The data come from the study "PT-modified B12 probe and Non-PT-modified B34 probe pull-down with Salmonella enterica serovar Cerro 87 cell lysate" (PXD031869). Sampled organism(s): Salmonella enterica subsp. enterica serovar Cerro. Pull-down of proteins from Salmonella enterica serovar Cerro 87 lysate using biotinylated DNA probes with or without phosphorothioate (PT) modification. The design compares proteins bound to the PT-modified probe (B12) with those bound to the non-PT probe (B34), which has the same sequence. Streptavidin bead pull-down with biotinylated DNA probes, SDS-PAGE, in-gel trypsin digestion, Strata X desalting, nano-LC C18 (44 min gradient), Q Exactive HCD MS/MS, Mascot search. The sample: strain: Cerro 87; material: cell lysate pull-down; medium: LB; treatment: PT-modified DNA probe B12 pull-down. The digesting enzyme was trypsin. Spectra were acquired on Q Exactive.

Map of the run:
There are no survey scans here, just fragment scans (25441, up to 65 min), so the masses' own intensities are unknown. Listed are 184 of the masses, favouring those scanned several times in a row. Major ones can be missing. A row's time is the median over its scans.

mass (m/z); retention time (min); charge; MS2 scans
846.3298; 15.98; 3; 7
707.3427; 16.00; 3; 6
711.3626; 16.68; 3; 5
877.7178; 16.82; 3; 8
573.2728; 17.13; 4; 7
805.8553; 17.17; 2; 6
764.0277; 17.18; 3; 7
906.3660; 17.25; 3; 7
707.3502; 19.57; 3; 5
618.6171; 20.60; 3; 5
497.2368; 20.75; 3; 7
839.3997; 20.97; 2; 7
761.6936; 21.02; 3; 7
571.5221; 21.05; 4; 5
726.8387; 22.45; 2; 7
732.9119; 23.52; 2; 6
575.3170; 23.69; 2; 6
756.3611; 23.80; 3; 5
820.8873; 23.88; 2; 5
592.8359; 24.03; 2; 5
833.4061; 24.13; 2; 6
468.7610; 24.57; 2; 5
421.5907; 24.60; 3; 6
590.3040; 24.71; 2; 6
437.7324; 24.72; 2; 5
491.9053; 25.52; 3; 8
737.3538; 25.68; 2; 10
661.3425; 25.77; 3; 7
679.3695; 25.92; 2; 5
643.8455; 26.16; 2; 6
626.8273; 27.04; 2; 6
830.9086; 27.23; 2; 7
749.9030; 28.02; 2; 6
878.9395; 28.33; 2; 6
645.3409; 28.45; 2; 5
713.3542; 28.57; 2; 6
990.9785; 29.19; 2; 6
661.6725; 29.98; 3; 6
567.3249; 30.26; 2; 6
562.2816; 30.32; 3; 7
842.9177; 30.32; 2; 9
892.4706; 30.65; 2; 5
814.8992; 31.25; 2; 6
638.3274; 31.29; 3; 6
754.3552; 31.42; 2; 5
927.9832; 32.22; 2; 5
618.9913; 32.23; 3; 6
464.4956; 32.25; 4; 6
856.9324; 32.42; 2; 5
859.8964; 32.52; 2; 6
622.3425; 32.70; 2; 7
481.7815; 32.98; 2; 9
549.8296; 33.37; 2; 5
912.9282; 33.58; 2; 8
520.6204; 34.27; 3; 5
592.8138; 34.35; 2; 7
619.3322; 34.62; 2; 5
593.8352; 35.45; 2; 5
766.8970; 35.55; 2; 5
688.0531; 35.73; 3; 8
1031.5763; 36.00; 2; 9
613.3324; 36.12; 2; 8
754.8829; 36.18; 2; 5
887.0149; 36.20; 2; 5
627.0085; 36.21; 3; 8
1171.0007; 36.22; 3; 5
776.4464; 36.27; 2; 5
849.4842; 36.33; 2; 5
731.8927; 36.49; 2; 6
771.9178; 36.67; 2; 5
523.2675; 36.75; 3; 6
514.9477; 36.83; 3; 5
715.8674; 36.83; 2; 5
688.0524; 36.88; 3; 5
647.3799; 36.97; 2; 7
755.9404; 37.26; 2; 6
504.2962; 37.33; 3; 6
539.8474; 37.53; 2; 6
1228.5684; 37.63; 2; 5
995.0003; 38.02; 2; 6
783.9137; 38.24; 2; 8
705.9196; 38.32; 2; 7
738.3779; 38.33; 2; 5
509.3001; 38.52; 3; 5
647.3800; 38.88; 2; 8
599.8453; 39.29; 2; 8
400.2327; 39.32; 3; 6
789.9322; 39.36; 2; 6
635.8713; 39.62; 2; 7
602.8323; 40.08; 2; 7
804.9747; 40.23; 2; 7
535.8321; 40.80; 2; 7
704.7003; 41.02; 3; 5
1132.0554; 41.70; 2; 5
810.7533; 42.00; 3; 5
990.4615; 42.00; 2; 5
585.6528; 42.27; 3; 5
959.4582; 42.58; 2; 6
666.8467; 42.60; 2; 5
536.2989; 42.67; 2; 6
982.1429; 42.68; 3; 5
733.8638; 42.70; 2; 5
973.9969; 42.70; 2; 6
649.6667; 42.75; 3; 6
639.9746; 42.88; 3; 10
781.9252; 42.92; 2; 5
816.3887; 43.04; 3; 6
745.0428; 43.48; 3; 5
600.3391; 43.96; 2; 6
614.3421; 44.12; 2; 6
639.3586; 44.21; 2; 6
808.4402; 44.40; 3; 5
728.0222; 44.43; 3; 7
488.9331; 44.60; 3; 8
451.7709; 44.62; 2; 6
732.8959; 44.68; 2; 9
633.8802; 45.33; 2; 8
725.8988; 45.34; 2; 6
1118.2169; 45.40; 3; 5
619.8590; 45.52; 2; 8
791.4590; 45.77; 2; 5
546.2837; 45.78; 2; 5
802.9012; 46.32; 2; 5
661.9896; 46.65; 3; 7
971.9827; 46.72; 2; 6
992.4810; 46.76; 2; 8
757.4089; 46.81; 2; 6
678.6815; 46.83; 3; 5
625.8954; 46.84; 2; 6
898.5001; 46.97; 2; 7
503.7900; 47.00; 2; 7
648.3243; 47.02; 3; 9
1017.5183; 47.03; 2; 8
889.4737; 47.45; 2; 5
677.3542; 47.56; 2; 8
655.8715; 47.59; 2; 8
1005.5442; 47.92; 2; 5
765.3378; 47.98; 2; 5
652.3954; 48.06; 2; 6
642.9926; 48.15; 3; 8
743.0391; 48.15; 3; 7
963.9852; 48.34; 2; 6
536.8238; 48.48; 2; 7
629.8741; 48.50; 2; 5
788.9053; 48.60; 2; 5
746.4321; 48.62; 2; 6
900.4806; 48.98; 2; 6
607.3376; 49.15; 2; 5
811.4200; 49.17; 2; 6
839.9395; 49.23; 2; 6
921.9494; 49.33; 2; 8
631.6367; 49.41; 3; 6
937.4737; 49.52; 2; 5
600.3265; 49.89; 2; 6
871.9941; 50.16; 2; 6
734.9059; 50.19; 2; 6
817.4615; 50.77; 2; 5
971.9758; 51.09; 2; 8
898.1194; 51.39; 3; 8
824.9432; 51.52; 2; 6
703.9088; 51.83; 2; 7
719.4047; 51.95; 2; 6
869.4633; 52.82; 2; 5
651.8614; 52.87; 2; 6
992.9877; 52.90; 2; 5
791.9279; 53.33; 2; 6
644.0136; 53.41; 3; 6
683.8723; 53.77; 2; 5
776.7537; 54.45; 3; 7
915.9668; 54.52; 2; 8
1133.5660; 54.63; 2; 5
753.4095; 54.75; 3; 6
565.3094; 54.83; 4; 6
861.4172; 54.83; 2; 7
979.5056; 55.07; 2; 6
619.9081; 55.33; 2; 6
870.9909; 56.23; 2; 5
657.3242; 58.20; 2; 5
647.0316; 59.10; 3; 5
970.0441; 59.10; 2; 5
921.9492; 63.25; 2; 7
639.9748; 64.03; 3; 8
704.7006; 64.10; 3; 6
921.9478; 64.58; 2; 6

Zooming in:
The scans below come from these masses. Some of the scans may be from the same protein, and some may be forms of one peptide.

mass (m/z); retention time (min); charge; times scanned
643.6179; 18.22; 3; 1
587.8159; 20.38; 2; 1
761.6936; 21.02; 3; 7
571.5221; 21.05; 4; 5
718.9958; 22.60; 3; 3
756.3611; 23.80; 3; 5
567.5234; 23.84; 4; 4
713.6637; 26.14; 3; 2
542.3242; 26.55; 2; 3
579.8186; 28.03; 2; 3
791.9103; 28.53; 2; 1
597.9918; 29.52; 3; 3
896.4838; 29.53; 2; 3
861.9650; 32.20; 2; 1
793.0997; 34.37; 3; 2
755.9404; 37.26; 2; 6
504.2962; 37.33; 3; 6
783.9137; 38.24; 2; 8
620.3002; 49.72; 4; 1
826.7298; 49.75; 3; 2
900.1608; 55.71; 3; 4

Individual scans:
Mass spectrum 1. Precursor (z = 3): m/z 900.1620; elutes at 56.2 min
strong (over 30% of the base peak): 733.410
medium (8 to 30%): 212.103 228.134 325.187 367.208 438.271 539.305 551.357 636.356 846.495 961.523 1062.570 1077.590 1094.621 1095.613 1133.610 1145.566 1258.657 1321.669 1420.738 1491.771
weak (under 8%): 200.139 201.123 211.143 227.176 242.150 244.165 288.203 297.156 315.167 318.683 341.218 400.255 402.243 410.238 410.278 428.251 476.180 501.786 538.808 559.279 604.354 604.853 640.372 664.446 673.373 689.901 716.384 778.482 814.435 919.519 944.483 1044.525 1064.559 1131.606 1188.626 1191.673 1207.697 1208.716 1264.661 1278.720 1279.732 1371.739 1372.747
Top candidate: LPNILLNGTTGIAVGMATDIPPHNLR
Estimated probability: 99%
Runners-up: none in contention
Assignments:
288.203 → y(2)
402.243 → y(3)
539.305 → y(4)
636.356 → y(5)
318.683 → y(5)++
733.410 → y(6)
367.208 → y(6)++
846.495 → y(7)
961.523 → y(8)
1062.570 → y(9)
1133.610 → y(10)
1321.669 → y(12)
1420.738 → y(13)
1491.771 → y(14)
211.143 → b(2)
325.187 → b(3)
438.271 → b(4)
551.357 → b(5)
664.446 → b(6)
778.482 → b(7)
1094.621 → b(11)
1207.697 → b(12)
716.384 → y(6)-NH3
919.519 → b(9)-NH3
1077.590 → b(11)-NH3
410.278 → a(4)
200.139 → int NI-CO
212.103 → int PN
227.176 → int IL
228.134 → int NI
242.150 → int GIA
341.218 → int NIL

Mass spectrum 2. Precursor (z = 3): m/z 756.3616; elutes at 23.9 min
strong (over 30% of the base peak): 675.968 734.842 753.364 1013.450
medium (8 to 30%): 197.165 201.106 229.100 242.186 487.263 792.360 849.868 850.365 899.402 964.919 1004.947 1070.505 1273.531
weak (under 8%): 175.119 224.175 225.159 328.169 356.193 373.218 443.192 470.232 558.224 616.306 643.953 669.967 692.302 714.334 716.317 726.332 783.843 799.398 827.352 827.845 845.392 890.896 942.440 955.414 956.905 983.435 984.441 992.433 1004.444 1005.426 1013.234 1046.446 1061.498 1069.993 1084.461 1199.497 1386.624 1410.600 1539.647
Top candidate: KLPMVDDLRDESDHENPTR
Estimated probability: 99%
Runners-up: none in contention
Assignments:
175.119 → y(1)
373.218 → y(3)
487.263 → y(4)
616.306 → y(5)
753.364 → y(6)
955.414 → y(8)
1084.461 → y(9)
1199.497 → y(10)
734.842 → y(12)++
792.360 → y(13)++
849.868 → y(14)++
899.402 → y(15)++
964.919 → y(16)++
1013.450 → y(17)++
675.968 → y(17)+++
1069.993 → y(18)++
242.186 → b(2)
799.398 → b(7)
356.193 → y(3)-NH3
470.232 → y(4)-NH3
726.332 → y(12)-NH3++
783.843 → y(13)-NH3++
1004.444 → y(17)-H2O++
1004.947 → y(17)-NH3++
224.175 → b(2)-H2O
225.159 → b(2)-NH3
201.106 → int PM-CO
229.100 → int PM
328.169 → int PMV
443.192 → int PMVD
558.224 → int PMVDD
850.365 → y(14)++ isotope

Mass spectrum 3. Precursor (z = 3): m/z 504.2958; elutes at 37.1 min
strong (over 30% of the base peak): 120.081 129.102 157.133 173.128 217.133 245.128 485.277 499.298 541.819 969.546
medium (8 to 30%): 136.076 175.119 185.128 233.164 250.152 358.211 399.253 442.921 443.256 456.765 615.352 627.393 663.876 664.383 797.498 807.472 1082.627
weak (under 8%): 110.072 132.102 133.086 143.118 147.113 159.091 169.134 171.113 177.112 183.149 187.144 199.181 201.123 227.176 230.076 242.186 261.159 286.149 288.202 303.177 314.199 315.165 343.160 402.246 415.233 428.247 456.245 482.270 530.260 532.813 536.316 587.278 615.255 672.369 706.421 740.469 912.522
Top candidate: ALPFIGDGLKPVQR
Estimated probability: 99%
Runners-up: none in contention
Assignments:
175.119 → y(1)
303.177 → y(2)
402.246 → y(3)
499.298 → y(4)
250.152 → y(4)++
627.393 → y(5)
314.199 → y(5)++
740.469 → y(6)
797.498 → y(7)
399.253 → y(7)++
912.522 → y(8)
456.765 → y(8)++
969.546 → y(9)
485.277 → y(9)++
1082.627 → y(10)
541.819 → y(10)++
615.352 → y(11)++
663.876 → y(12)++
442.921 → y(12)+++
185.128 → b(2)
286.149 → y(2)-NH3
482.270 → y(4)-NH3
532.813 → y(10)-H2O++
157.133 → a(2)
143.118 → int IG-CO
171.113 → int IG
217.133 → int PF-CO
230.076 → int GDG
233.164 → int FI-CO
242.186 → int LK
245.128 → int PF
261.159 → int FI
343.160 → int IGDG
358.211 → int LPF
415.233 → int PFIG
530.260 → int PFIGD
587.278 → int PFIGDG
120.081 → Imm-F
443.256 → y(12)+++ isotope
664.383 → y(12)++ isotope

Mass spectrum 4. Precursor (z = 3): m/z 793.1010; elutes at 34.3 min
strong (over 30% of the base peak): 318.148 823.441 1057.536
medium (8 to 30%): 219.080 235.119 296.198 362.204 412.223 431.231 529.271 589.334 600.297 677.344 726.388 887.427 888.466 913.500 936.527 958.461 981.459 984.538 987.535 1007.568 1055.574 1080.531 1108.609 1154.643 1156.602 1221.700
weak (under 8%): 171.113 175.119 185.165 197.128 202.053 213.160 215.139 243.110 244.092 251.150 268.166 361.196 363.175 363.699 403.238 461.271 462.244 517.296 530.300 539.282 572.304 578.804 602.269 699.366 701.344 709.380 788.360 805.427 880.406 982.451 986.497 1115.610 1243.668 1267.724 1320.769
Top candidate: AVWTKEDGAVVITALPHQVSGAK
Estimated probability: 99%
Runners-up: none in contention
Assignments:
362.204 → y(4)
461.271 → y(5)
589.334 → y(6)
726.388 → y(7)
363.699 → y(7)++
823.441 → y(8)
412.223 → y(8)++
936.527 → y(9)
1007.568 → y(10)
1108.609 → y(11)
1221.700 → y(12)
1320.769 → y(13)
171.113 → b(2)
887.427 → b(8)
958.461 → b(9)
1057.536 → b(10)
529.271 → b(10)++
1156.602 → b(11)
578.804 → b(11)++
572.304 → y(6)-NH3
805.427 → y(8)-H2O
677.344 → b(13)-NH3++
185.165 → int VI-CO
197.128 → int IT-H2O
213.160 → int VI
215.139 → int IT
235.119 → int PH
244.092 → int DGA
363.175 → int PHQ
462.244 → int PHQV

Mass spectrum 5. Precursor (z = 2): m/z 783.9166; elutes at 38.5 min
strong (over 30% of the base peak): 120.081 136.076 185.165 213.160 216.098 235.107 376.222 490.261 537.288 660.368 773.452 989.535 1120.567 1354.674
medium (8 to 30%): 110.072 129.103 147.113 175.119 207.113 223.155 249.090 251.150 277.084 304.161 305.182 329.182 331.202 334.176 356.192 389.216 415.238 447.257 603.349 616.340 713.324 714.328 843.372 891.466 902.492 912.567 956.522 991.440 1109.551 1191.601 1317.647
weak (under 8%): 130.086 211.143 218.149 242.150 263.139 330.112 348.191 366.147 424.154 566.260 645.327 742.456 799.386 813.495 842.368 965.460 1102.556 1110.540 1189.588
Top candidate: IVYAMSELGLNASAK
Estimated probability: 99%
Runners-up: none in contention
Assignments:
147.113 → y(1)
218.149 → y(2)
305.182 → y(3)
490.261 → y(5)
603.349 → y(6)
660.368 → y(7)
773.452 → y(8)
902.492 → y(9)
989.535 → y(10)
1120.567 → y(11)
1354.674 → y(13)
213.160 → b(2)
376.222 → b(3)
447.257 → b(4)
1191.601 → b(11)
129.103 → y(1)-H2O
130.086 → y(1)-NH3
1102.556 → y(11)-H2O
185.165 → a(2)
207.113 → int YA-CO
235.107 → int YA
263.139 → int VY
334.176 → int VYA
356.192 → int GLNA
366.147 → int YAM
136.076 → Imm-Y

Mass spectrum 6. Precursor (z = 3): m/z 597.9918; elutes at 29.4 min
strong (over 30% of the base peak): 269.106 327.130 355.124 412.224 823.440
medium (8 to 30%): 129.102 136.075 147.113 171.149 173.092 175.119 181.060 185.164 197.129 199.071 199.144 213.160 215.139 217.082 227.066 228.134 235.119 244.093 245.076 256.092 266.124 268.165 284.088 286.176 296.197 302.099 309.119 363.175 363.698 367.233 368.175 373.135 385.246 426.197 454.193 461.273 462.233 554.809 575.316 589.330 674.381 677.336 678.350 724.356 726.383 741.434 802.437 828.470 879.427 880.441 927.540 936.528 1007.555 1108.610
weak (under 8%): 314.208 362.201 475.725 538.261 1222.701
Relative to scan 4, the neutral mass is about 585.33 Da lighter. The peaks in common include that scan's y(6), y(7), y(7)++, y(8), y(8)++, y(9), y(10) and y(11). Shifted by that mass: scan 4's b(8) to 302.099 (b(3) here), b(9) to 373.135 (b(4) here).
Top candidate: EDGAVVITALPHQVSGAK
Estimated probability: 99%
Runners-up: none in contention
Assignments:
147.113 → y(1)
362.201 → y(4)
461.273 → y(5)
589.330 → y(6)
726.383 → y(7)
363.698 → y(7)++
823.440 → y(8)
412.224 → y(8)++
936.528 → y(9)
1007.555 → y(10)
1108.610 → y(11)
554.809 → y(11)++
245.076 → b(2)
302.099 → b(3)
373.135 → b(4)
129.102 → y(1)-H2O
173.092 → y(4)-NH3++
227.066 → b(2)-H2O
284.088 → b(3)-H2O
355.124 → b(4)-H2O
454.193 → b(5)-H2O
217.082 → a(2)
171.149 → int VV-CO
185.164 → int VI-CO
197.129 → int IT-H2O
199.144 → int VV
213.160 → int VI
215.139 → int IT
228.134 → int QV
235.119 → int PH
244.093 → int DGA
266.124 → int HQ
268.165 → int ITA-H2O
286.176 → int ITA
296.197 → int VIT-H2O
314.208 → int VIT
363.175 → int PHQ
385.246 → int VITA

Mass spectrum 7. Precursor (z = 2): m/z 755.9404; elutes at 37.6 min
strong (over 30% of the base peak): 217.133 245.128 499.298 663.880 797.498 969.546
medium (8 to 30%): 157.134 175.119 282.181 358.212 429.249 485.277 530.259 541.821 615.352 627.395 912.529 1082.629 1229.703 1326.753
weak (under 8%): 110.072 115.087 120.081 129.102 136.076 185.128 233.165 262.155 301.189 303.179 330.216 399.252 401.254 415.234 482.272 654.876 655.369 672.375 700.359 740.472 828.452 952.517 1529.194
The same neutral mass as scan 3, in a different charge state. Shared peaks include that scan's y(7)++, y(8), y(9), y(9)++, y(10), y(10)++, y(11)++ and y(12)++.
Top candidate: ALPFIGDGLKPVQR
Estimated probability: 99%
Runners-up: none in contention
Assignments:
175.119 → y(1)
303.179 → y(2)
499.298 → y(4)
627.395 → y(5)
740.472 → y(6)
797.498 → y(7)
399.252 → y(7)++
912.529 → y(8)
969.546 → y(9)
485.277 → y(9)++
1082.629 → y(10)
541.821 → y(10)++
1229.703 → y(11)
615.352 → y(11)++
1326.753 → y(12)
663.880 → y(12)++
185.128 → b(2)
282.181 → b(3)
429.249 → b(4)
482.272 → y(4)-NH3
952.517 → y(9)-NH3
654.876 → y(12)-H2O++
655.369 → y(12)-NH3++
157.134 → a(2)
401.254 → a(4)
217.133 → int PF-CO
245.128 → int PF
358.212 → int LPF
415.234 → int PFIG
530.259 → int PFIGD
120.081 → Imm-F

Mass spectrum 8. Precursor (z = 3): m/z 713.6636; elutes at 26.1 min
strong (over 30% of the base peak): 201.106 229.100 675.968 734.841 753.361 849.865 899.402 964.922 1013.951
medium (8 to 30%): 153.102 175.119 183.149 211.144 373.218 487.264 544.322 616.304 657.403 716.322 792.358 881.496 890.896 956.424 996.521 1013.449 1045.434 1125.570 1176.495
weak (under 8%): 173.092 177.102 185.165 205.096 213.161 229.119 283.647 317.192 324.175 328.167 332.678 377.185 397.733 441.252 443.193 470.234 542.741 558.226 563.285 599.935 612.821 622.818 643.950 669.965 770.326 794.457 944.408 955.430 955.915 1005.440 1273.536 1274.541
Compared with scan 2, the neutral mass is about 128.09 Da lighter. The peaks in common include that scan's y(8), y(12)++, y(13)++, y(14)++, y(15)++, y(16)++, y(17)++ and y(17)+++.
Top candidate: LPMVDDLRDESDHENPTR
Estimated probability: 99%
Runners-up: none in contention
Assignments:
175.119 → y(1)
373.218 → y(3)
487.264 → y(4)
616.304 → y(5)
753.361 → y(6)
377.185 → y(6)++
955.430 → y(8)
542.741 → y(9)++
734.841 → y(12)++
792.358 → y(13)++
849.865 → y(14)++
899.402 → y(15)++
599.935 → y(15)+++
964.922 → y(16)++
1013.449 → y(17)++
675.968 → y(17)+++
211.144 → b(2)
441.252 → b(4)
470.234 → y(4)-NH3
890.896 → y(15)-NH3++
955.915 → y(16)-H2O++
324.175 → b(3)-H2O
183.149 → a(2)
201.106 → int PM-CO
229.100 → int PM
229.119 → int DL
328.167 → int PMV
443.193 → int PMVD
558.226 → int PMVDD
956.424 → y(16)-H2O++ isotope
1013.951 → y(17)++ isotope

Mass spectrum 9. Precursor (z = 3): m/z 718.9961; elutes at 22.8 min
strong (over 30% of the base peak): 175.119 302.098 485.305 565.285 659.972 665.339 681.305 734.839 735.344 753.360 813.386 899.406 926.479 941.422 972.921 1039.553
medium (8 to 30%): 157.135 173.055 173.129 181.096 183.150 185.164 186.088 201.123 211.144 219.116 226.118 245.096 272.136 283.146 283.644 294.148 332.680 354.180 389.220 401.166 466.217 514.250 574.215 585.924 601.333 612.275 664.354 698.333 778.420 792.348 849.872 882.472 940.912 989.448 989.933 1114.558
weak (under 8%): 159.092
Relative to scan 8, this peptide measures about 16.00 Da heavier. Recurring here: scan 8's b(2), y(1), y(6), y(12)++, y(13)++, y(14)++ and y(15)++. Shifted by that mass, divided by the ion's charge: scan 8's y(16)++ to 972.921, y(17)+++ to 681.305.
Top candidate: LPM(+15.99)VDDLRDESDHENPTR
Estimated probability: 90%
Runners-up: none in contention
Assignments:
175.119 → y(1)
753.360 → y(6)
734.839 → y(12)++
792.348 → y(13)++
849.872 → y(14)++
899.406 → y(15)++
972.921 → y(16)++
681.305 → y(17)+++
211.144 → b(2)
735.344 → y(6)-H2O
183.150 → a(2)
574.215 → int PM(+15.99)VDD

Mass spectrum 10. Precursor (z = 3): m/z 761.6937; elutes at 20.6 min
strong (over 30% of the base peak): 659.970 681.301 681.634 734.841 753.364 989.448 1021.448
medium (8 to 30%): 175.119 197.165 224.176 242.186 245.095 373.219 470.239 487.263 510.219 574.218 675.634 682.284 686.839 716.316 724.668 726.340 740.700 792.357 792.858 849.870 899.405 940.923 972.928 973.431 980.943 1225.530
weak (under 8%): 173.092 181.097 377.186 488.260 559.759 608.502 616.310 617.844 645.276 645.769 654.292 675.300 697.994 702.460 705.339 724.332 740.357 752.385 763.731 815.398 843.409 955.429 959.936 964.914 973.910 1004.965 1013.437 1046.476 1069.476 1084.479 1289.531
Relative to scan 2, the neutral mass is about 16.00 Da heavier. The peaks in common include that scan's y(4), y(5), y(6), y(8), y(12)++, y(13)++, y(14)++ and y(15)++. Shifted by that mass, divided by the ion's charge: scan 2's b(7) to 815.398, y(16)++ to 972.928, y(17)++ to 1021.448, y(17)+++ to 681.301.
Top candidate: KLPM(+15.99)VDDLRDESDHENPTR
Estimated probability: 99%
Runners-up: none in contention
Assignments:
175.119 → y(1)
373.219 → y(3)
487.263 → y(4)
616.310 → y(5)
753.364 → y(6)
377.186 → y(6)++
955.429 → y(8)
734.841 → y(12)++
792.357 → y(13)++
849.870 → y(14)++
899.405 → y(15)++
972.928 → y(16)++
1021.448 → y(17)++
681.301 → y(17)+++
242.186 → b(2)
815.398 → b(7)
470.239 → y(4)-NH3
940.923 → y(16)-CH4SO++
989.448 → y(17)-CH4SO++
1069.476 → y(18)-NH3++
224.176 → b(2)-H2O
1046.476 → b(18)-NH3++
740.357 → prec-CH4SO+++
574.218 → int PM(+15.99)VDD
681.634 → y(17)+++ isotope
792.858 → y(13)++ isotope
973.431 → y(16)++ isotope

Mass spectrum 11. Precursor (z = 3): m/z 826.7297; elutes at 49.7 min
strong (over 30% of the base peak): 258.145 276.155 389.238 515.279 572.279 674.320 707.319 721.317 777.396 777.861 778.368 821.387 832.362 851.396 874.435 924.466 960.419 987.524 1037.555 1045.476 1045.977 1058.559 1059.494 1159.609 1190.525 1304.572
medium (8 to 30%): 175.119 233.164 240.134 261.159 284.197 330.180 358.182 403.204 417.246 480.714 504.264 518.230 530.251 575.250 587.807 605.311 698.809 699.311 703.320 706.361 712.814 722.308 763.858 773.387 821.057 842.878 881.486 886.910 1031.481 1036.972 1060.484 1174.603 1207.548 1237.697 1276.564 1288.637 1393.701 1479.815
Top candidate: SNRVDMEQVMNHLFATTDLEK
Estimated probability: 99%
Runners-up: none in contention
Assignments:
276.155 → y(2)
389.238 → y(3)
504.264 → y(4)
605.311 → y(5)
706.361 → y(6)
777.396 → y(7)
924.466 → y(8)
1037.555 → y(9)
1174.603 → y(10)
587.807 → y(10)++
1288.637 → y(11)
358.182 → b(3)
572.279 → b(5)
703.320 → b(6)
832.362 → b(7)
960.419 → b(8)
480.714 → b(8)++
1059.494 → b(9)
530.251 → b(9)++
1190.525 → b(10)
1304.572 → b(11)
721.317 → b(12)++
777.861 → b(13)++
851.396 → b(14)++
886.910 → b(15)++
1045.476 → b(18)++
258.145 → y(2)-H2O
712.814 → b(12)-NH3++
842.878 → b(14)-NH3++
1036.972 → b(18)-NH3++
821.057 → prec-NH3+++
778.368 → b(13)++ isotope
821.387 → prec-NH3+++ isotope
1045.977 → b(18)++ isotope
Apparently also in the isolation window: IFSFTALTVVGDGNGR (2+, m/z 827.43): y(1) 175.119, b(2) 261.159, y(4) 403.204, y(5) 518.230, y(6) 575.250, y(7) 674.320, y(8) 773.387, y(9) 874.435, y(10) 987.524, y(11) 1058.559, y(12) 1159.609, y(14) 1393.701

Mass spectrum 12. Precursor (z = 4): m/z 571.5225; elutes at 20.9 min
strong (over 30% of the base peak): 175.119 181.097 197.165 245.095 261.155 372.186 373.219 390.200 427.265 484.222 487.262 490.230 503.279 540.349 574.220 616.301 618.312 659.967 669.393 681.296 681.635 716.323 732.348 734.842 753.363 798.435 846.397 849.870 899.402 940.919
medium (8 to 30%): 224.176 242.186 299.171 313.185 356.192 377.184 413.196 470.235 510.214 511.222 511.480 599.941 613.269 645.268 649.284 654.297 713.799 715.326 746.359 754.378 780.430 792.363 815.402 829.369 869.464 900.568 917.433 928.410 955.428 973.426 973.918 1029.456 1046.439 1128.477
Same neutral mass as scan 10, at another charge and at about the same time. Shared peaks include that scan's y(6), y(6)++, y(8), y(12)++, y(13)++, y(14)++, y(15)++ and y(17)+++.
Top candidate: KLPM(+15.99)VDDLRDESDHENPTR
Estimated probability: 99%
Runners-up: none in contention
Assignments:
175.119 → y(1)
373.219 → y(3)
487.262 → y(4)
616.301 → y(5)
753.363 → y(6)
377.184 → y(6)++
955.428 → y(8)
734.842 → y(12)++
490.230 → y(12)+++
792.363 → y(13)++
849.870 → y(14)++
899.402 → y(15)++
599.941 → y(15)+++
681.296 → y(17)+++
242.186 → b(2)
815.402 → b(7)
356.192 → y(3)-NH3
470.235 → y(4)-NH3
224.176 → b(2)-H2O
574.220 → int PM(+15.99)VDD
681.635 → y(17)+++ isotope

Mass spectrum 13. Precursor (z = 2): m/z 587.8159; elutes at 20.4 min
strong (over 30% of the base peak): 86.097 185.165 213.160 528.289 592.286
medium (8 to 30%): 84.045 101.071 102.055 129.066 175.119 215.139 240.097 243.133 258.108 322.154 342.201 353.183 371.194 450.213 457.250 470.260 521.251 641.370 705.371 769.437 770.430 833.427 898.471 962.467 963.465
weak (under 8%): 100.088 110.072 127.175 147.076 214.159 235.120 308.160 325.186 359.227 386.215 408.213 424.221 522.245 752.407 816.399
Top candidate: VLEQIAAQM(+15.99)R
Estimated probability: 99%
Runners-up: none in contention
Assignments:
175.119 → y(1)
322.154 → y(2)
450.213 → y(3)
521.251 → y(4)
592.286 → y(5)
705.371 → y(6)
833.427 → y(7)
962.467 → y(8)
213.160 → b(2)
342.201 → b(3)
470.260 → b(4)
386.215 → y(3)-CH4SO
457.250 → y(4)-CH4SO
528.289 → y(5)-CH4SO
641.370 → y(6)-CH4SO
816.399 → y(7)-NH3
898.471 → y(8)-CH4SO
185.165 → a(2)
215.139 → int LE-CO
240.097 → int EQ-H2O
243.133 → int LE
258.108 → int EQ
353.183 → int LEQ-H2O
371.194 → int LEQ
84.045 → Imm-E-H2O
86.097 → Imm-L/I
101.071 → Imm-Q
102.055 → Imm-E
963.465 → y(8) isotope

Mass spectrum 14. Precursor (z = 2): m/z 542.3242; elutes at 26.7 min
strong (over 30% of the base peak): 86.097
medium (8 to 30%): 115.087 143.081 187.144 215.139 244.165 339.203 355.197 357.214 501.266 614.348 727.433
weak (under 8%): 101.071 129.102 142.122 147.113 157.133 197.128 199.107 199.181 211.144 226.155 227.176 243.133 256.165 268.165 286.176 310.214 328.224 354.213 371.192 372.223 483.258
Top candidate: AAITLIEQPK
Estimated probability: 99%
Runners-up: none in contention
Assignments:
147.113 → y(1)
244.165 → y(2)
372.223 → y(3)
501.266 → y(4)
614.348 → y(5)
727.433 → y(6)
143.081 → b(2)
256.165 → b(3)
357.214 → b(4)
129.102 → y(1)-H2O
226.155 → y(2)-H2O
354.213 → y(3)-H2O
355.197 → y(3)-NH3
483.258 → y(4)-H2O
339.203 → b(4)-H2O
115.087 → a(2)
187.144 → int IT-CO
197.128 → int IT-H2O
199.181 → int LI-CO
215.139 → int IT
227.176 → int LI
243.133 → int IE
268.165 → int AIT-H2O
286.176 → int AIT
310.214 → int ITL-H2O
328.224 → int ITL
371.192 → int IEQ
86.097 → Imm-L/I
101.071 → Imm-Q

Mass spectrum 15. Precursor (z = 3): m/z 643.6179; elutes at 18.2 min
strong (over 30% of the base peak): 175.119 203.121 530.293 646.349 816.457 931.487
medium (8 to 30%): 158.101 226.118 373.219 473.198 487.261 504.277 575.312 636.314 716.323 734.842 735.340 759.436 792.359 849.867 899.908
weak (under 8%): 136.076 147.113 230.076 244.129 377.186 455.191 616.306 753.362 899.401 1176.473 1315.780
Relative to scan 8, the neutral mass is about 210.14 Da lighter. Shared peaks include scan 8's y(4), y(5), y(6), y(6)++, y(12)++, y(13)++, y(14)++ and y(15)++.
Top candidate: MVDDLRDESDHENPTR
Estimated probability: 99%
Runners-up: none in contention
Assignments:
175.119 → y(1)
373.219 → y(3)
487.261 → y(4)
616.306 → y(5)
753.362 → y(6)
377.186 → y(6)++
734.842 → y(12)++
792.359 → y(13)++
849.867 → y(14)++
899.401 → y(15)++
1176.473 → b(10)
203.121 → a(2)
735.340 → y(12)++ isotope
899.908 → y(15)++ isotope

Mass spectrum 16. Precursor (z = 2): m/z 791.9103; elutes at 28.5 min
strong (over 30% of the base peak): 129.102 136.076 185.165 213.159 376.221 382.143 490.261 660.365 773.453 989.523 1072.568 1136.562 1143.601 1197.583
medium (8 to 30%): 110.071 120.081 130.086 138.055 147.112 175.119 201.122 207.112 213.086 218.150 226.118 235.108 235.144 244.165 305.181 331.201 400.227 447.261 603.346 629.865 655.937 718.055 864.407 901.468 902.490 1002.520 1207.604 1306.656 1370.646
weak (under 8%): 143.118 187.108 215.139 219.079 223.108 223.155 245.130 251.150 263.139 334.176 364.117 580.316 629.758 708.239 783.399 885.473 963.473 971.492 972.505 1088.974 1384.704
Relative to scan 5, the neutral mass is about 15.99 Da heavier. The peaks in common include scan 5's y(2), y(3), y(5), y(6), y(7), y(8), y(9) and y(10). Moved by the same mass: that scan's b(11) to 1207.604, y(11) to 1136.562, y(13) to 1370.646.
Top candidate: IVYAM(+15.99)SELGLNASAK
Estimated probability: 99%
Runners-up: none in contention
Assignments:
147.112 → y(1)
218.150 → y(2)
305.181 → y(3)
490.261 → y(5)
603.346 → y(6)
660.365 → y(7)
773.453 → y(8)
902.490 → y(9)
989.523 → y(10)
1136.562 → y(11)
1370.646 → y(13)
213.159 → b(2)
376.221 → b(3)
447.261 → b(4)
1207.604 → b(11)
129.102 → y(1)-H2O
130.086 → y(1)-NH3
201.122 → y(2)-NH3
885.473 → y(9)-NH3
972.505 → y(10)-NH3
1072.568 → y(11)-CH4SO
1143.601 → y(12)-CH4SO
1306.656 → y(13)-CH4SO
185.165 → a(2)
783.399 → prec-NH3++
207.112 → int YA-CO
219.079 → int AM(+15.99)
235.108 → int YA
235.144 → int VY-CO
263.139 → int VY
334.176 → int VYA
364.117 → int M(+15.99)SE
382.143 → int YAM(+15.99)
136.076 → Imm-Y

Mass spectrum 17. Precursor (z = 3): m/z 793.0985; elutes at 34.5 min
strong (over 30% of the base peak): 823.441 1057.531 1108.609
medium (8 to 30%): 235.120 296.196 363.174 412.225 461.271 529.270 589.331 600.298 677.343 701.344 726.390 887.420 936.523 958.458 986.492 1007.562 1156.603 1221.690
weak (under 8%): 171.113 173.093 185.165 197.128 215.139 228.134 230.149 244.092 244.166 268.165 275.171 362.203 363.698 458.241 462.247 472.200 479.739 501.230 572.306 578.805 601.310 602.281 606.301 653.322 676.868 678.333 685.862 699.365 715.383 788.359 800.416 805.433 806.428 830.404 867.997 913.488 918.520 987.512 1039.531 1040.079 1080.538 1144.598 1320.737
The same precursor as scan 4 and at about the same time. The peaks in common include scan 4's y(7), y(7)++, y(8), y(8)++, y(9), y(10), y(11) and y(12).
Top candidate: AVWTKEDGAVVITALPHQVSGAK
Estimated probability: 99%
Runners-up: none in contention
Assignments:
275.171 → y(3)
362.203 → y(4)
461.271 → y(5)
589.331 → y(6)
726.390 → y(7)
363.698 → y(7)++
823.441 → y(8)
412.225 → y(8)++
936.523 → y(9)
1007.562 → y(10)
1108.609 → y(11)
1221.690 → y(12)
171.113 → b(2)
458.241 → b(4)
715.383 → b(6)
830.404 → b(7)
887.420 → b(8)
958.458 → b(9)
479.739 → b(9)++
1057.531 → b(10)
529.270 → b(10)++
1156.603 → b(11)
578.805 → b(11)++
685.862 → b(13)++
173.093 → y(4)-NH3++
572.306 → y(6)-NH3
805.433 → y(8)-H2O
918.520 → y(9)-H2O
1039.531 → b(10)-H2O
676.868 → b(13)-H2O++
197.128 → int IT-H2O
215.139 → int IT
228.134 → int QV
230.149 → int TK
235.120 → int PH
244.092 → int DGA
462.247 → int PHQV
606.301 → int PHQVSG

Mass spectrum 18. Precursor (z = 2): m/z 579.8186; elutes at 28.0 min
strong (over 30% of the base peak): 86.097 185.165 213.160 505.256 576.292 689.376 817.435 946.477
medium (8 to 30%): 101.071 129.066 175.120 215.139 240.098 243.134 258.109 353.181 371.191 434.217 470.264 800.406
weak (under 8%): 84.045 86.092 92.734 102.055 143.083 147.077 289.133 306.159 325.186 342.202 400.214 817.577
Compared with scan 13, the neutral mass is about 15.99 Da lighter. The peaks in common include scan 13's b(2), b(3), b(4) and y(1). Moved by the same mass: scan 13's y(2) to 306.159, y(3) to 434.217, y(4) to 505.256, y(5) to 576.292, y(6) to 689.376.
Top candidate: VLEQIAAQMR
Estimated probability: 99%
Runners-up: none in contention
Assignments:
175.120 → y(1)
306.159 → y(2)
434.217 → y(3)
505.256 → y(4)
576.292 → y(5)
689.376 → y(6)
817.435 → y(7)
946.477 → y(8)
213.160 → b(2)
342.202 → b(3)
470.264 → b(4)
289.133 → y(2)-NH3
800.406 → y(7)-NH3
185.165 → a(2)
143.083 → int AA
215.139 → int LE-CO
240.098 → int EQ-H2O
243.134 → int LE
258.109 → int EQ
353.181 → int LEQ-H2O
371.191 → int LEQ
84.045 → Imm-E-H2O
86.097 → Imm-L/I
101.071 → Imm-Q
102.055 → Imm-E

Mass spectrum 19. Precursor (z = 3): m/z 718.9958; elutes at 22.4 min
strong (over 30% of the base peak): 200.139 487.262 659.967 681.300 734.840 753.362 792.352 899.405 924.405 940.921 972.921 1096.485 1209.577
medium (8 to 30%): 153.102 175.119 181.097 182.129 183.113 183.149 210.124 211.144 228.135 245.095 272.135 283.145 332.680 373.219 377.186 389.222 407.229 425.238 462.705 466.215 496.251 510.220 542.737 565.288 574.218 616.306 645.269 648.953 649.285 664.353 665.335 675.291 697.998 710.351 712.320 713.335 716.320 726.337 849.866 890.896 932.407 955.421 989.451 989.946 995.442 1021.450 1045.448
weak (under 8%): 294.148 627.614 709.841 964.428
Same precursor as scan 9 and at about the same time. Recurring here: that scan's y(1), y(6), y(12)++, y(13)++, y(14)++, y(15)++, y(16)++ and y(17)+++.
Top candidate: LPM(+15.99)VDDLRDESDHENPTR
Estimated probability: 99%
Runners-up: none in contention
Assignments:
175.119 → y(1)
373.219 → y(3)
487.262 → y(4)
616.306 → y(5)
753.362 → y(6)
377.186 → y(6)++
955.421 → y(8)
542.737 → y(9)++
734.840 → y(12)++
792.352 → y(13)++
849.866 → y(14)++
899.405 → y(15)++
972.921 → y(16)++
648.953 → y(16)+++
1021.450 → y(17)++
681.300 → y(17)+++
211.144 → b(2)
726.337 → y(12)-NH3++
890.896 → y(15)-NH3++
940.921 → y(16)-CH4SO++
989.451 → y(17)-CH4SO++
183.149 → a(2)
574.218 → int PM(+15.99)VDD
649.285 → y(16)+++ isotope
989.946 → y(17)-CH4SO++ isotope

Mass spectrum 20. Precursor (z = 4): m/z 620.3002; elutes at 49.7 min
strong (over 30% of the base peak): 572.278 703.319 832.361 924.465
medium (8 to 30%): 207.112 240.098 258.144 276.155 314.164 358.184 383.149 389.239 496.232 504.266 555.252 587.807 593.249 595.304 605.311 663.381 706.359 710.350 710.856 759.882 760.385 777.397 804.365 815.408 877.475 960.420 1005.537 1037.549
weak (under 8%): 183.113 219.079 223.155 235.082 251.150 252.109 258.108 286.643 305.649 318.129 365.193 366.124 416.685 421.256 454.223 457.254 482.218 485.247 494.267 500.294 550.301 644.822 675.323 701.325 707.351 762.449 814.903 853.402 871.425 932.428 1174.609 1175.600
Same neutral mass as scan 11, in a different charge state and at about the same time. The peaks in common include scan 11's y(4), y(5), y(6), y(7), y(8), y(9), y(10) and y(10)++.
Top candidate: SNRVDMEQVMNHLFATTDLEK
Estimated probability: 99%
Runners-up: none in contention
Assignments:
276.155 → y(2)
389.239 → y(3)
504.266 → y(4)
605.311 → y(5)
706.359 → y(6)
777.397 → y(7)
924.465 → y(8)
1037.549 → y(9)
1174.609 → y(10)
587.807 → y(10)++
710.350 → y(12)++
759.882 → y(13)++
358.184 → b(3)
457.254 → b(4)
572.278 → b(5)
286.643 → b(5)++
703.319 → b(6)
832.361 → b(7)
416.685 → b(7)++
960.420 → b(8)
258.144 → y(2)-H2O
454.223 → y(8)-NH3++
814.903 → y(14)-H2O++
555.252 → b(5)-NH3
675.323 → a(6)
804.365 → a(7)
932.428 → a(8)
223.155 → int HL-CO
240.098 → int EQ-H2O
251.150 → int HL
252.109 → int NH
258.108 → int EQ
318.129 → int TTD
365.193 → int NHL
383.149 → int MNH
482.218 → int VMNH
485.247 → int NRVD
496.232 → int MNHL
710.856 → y(12)++ isotope
760.385 → y(13)++ isotope

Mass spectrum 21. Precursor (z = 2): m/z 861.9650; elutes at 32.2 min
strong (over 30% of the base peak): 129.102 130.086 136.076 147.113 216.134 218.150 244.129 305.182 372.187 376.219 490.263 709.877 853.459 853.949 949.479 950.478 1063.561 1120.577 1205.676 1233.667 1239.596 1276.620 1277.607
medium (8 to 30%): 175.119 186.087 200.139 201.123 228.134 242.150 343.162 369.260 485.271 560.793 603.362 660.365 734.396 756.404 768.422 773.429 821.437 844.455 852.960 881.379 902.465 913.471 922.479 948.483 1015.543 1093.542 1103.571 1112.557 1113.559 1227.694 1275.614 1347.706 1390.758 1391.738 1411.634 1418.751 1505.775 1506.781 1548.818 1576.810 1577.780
Against scan 5, this peptide measures about 156.10 Da heavier. Shared peaks include scan 5's y(1), y(2), y(3), y(5) and y(7). Moved by the same mass: that scan's b(2) to 369.260 (b(3) here), b(4) to 603.362 (b(5) here), b(11) to 1347.706 (b(12) here).
Top candidate: RIVYAMSELGLNASAK
Estimated probability: 99%
Runners-up: none in contention
Assignments:
147.113 → y(1)
218.150 → y(2)
305.182 → y(3)
376.219 → y(4)
490.263 → y(5)
660.365 → y(7)
369.260 → b(3)
603.362 → b(5)
734.396 → b(6)
821.437 → b(7)
950.478 → b(8)
1063.561 → b(9)
1120.577 → b(10)
560.793 → b(10)++
1233.667 → b(11)
1347.706 → b(12)
1418.751 → b(13)
709.877 → b(13)++
1505.775 → b(14)
1576.810 → b(15)
129.102 → y(1)-H2O
130.086 → y(1)-NH3
200.139 → y(2)-H2O
201.123 → y(2)-NH3
1548.818 → y(15)-H2O
922.479 → a(8)
1205.676 → a(11)
1390.758 → a(13)
852.960 → prec-H2O++
853.459 → prec-NH3++
186.087 → int NA
228.134 → int LN
136.076 → Imm-Y
1506.781 → b(14) isotope

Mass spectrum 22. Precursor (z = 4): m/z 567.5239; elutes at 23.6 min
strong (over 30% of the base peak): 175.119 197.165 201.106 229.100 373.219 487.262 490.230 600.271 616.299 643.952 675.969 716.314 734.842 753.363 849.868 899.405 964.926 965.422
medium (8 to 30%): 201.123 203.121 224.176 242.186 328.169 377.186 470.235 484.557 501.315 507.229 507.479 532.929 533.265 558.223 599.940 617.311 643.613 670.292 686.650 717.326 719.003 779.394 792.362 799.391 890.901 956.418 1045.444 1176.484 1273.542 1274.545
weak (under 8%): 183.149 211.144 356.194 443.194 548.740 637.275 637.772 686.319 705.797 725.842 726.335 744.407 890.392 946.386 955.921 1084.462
Same neutral mass as scan 2, in a different charge state and at about the same time. Recurring here: that scan's y(6), y(9), y(12)++, y(13)++, y(14)++, y(15)++, y(16)++ and y(17)+++.
Top candidate: KLPMVDDLRDESDHENPTR
Estimated probability: 99%
Runners-up: none in contention
Assignments:
175.119 → y(1)
373.219 → y(3)
487.262 → y(4)
616.299 → y(5)
753.363 → y(6)
377.186 → y(6)++
1084.462 → y(9)
734.842 → y(12)++
490.230 → y(12)+++
792.362 → y(13)++
849.868 → y(14)++
899.405 → y(15)++
599.940 → y(15)+++
964.926 → y(16)++
643.613 → y(16)+++
675.969 → y(17)+++
507.229 → y(17)++++
242.186 → b(2)
356.194 → y(3)-NH3
470.235 → y(4)-NH3
725.842 → y(12)-H2O++
726.335 → y(12)-NH3++
890.392 → y(15)-H2O++
955.921 → y(16)-H2O++
956.418 → y(16)-NH3++
224.176 → b(2)-H2O
183.149 → int LP-CO
201.106 → int PM-CO
211.144 → int LP
229.100 → int PM
328.169 → int PMV
443.194 → int PMVD
558.223 → int PMVDD
507.479 → y(17)++++ isotope
643.952 → y(16)+++ isotope
890.901 → y(15)-H2O++ isotope
965.422 → y(16)++ isotope

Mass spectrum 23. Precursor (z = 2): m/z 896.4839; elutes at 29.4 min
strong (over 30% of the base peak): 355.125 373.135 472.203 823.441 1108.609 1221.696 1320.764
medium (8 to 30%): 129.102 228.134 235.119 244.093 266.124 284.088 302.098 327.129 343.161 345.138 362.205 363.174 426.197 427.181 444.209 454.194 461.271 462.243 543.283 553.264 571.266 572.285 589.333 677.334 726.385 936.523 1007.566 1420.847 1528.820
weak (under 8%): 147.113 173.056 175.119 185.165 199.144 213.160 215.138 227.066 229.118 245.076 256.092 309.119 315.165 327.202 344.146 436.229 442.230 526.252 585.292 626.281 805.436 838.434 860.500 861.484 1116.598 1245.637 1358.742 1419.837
The same neutral mass as scan 6, in a different charge state and at about the same time. Recurring here: scan 6's y(4), y(5), y(6), y(7), y(8), y(9), y(10) and y(11).
Top candidate: EDGAVVITALPHQVSGAK
Estimated probability: 99%
Runners-up: none in contention
Assignments:
147.113 → y(1)
362.205 → y(4)
461.271 → y(5)
589.333 → y(6)
726.385 → y(7)
823.441 → y(8)
936.523 → y(9)
1007.566 → y(10)
1108.609 → y(11)
1221.696 → y(12)
1320.764 → y(13)
1419.837 → y(14)
245.076 → b(2)
302.098 → b(3)
373.135 → b(4)
472.203 → b(5)
571.266 → b(6)
129.102 → y(1)-H2O
805.436 → y(8)-H2O
227.066 → b(2)-H2O
284.088 → b(3)-H2O
355.125 → b(4)-H2O
454.194 → b(5)-H2O
553.264 → b(6)-H2O
838.434 → b(9)-H2O
345.138 → a(4)
444.209 → a(5)
173.056 → int DG
185.165 → int VI-CO
199.144 → int VV
213.160 → int VI
215.138 → int IT
228.134 → int QV
235.119 → int PH
244.093 → int DGA
266.124 → int HQ
315.165 → int QVS
327.202 → int GAVV
343.161 → int DGAV
363.174 → int PHQ
462.243 → int PHQV
1420.847 → y(14) isotope

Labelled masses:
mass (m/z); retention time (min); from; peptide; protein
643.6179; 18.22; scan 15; MVDDLRDESDHENPTR; parC
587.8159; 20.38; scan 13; VLEQIAAQM(+15.99)R; parC
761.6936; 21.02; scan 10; KLPM(+15.99)VDDLRDESDHENPTR; parC
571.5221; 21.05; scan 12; KLPM(+15.99)VDDLRDESDHENPTR; parC
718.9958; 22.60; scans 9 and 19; LPM(+15.99)VDDLRDESDHENPTR; parC
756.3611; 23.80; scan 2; KLPMVDDLRDESDHENPTR; parC
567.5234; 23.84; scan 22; KLPMVDDLRDESDHENPTR; parC
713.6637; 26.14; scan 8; LPMVDDLRDESDHENPTR; parC
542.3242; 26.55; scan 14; AAITLIEQPK; parC
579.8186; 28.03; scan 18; VLEQIAAQMR; parC
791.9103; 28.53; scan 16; IVYAM(+15.99)SELGLNASAK; parC
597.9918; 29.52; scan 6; EDGAVVITALPHQVSGAK; parC
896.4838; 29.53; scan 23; EDGAVVITALPHQVSGAK; parC
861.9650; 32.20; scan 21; RIVYAMSELGLNASAK; parC
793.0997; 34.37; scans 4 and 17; AVWTKEDGAVVITALPHQVSGAK; parC
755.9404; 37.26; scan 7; ALPFIGDGLKPVQR; parC
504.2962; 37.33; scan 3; ALPFIGDGLKPVQR; parC
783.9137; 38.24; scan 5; IVYAMSELGLNASAK; parC
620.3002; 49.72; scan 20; SNRVDMEQVMNHLFATTDLEK; parC
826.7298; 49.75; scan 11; SNRVDMEQVMNHLFATTDLEK; parC
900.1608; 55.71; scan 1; LPNILLNGTTGIAVGMATDIPPHNLR; parC

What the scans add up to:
- Scans 1, 2, 3, 4, 5, 6, 7, 8, 9, 10, 11, 12, 13, 14, 15, 16, 17, 18, 19, 20, 21, 22 and 23: 12 peptides of DNA topoisomerase 4 subunit A (parC, A0A2T9QBA7). These scans cover residues 30-59, 161-186, 191-200, 243-275, 278-296 and 303-323 of its 752 residues.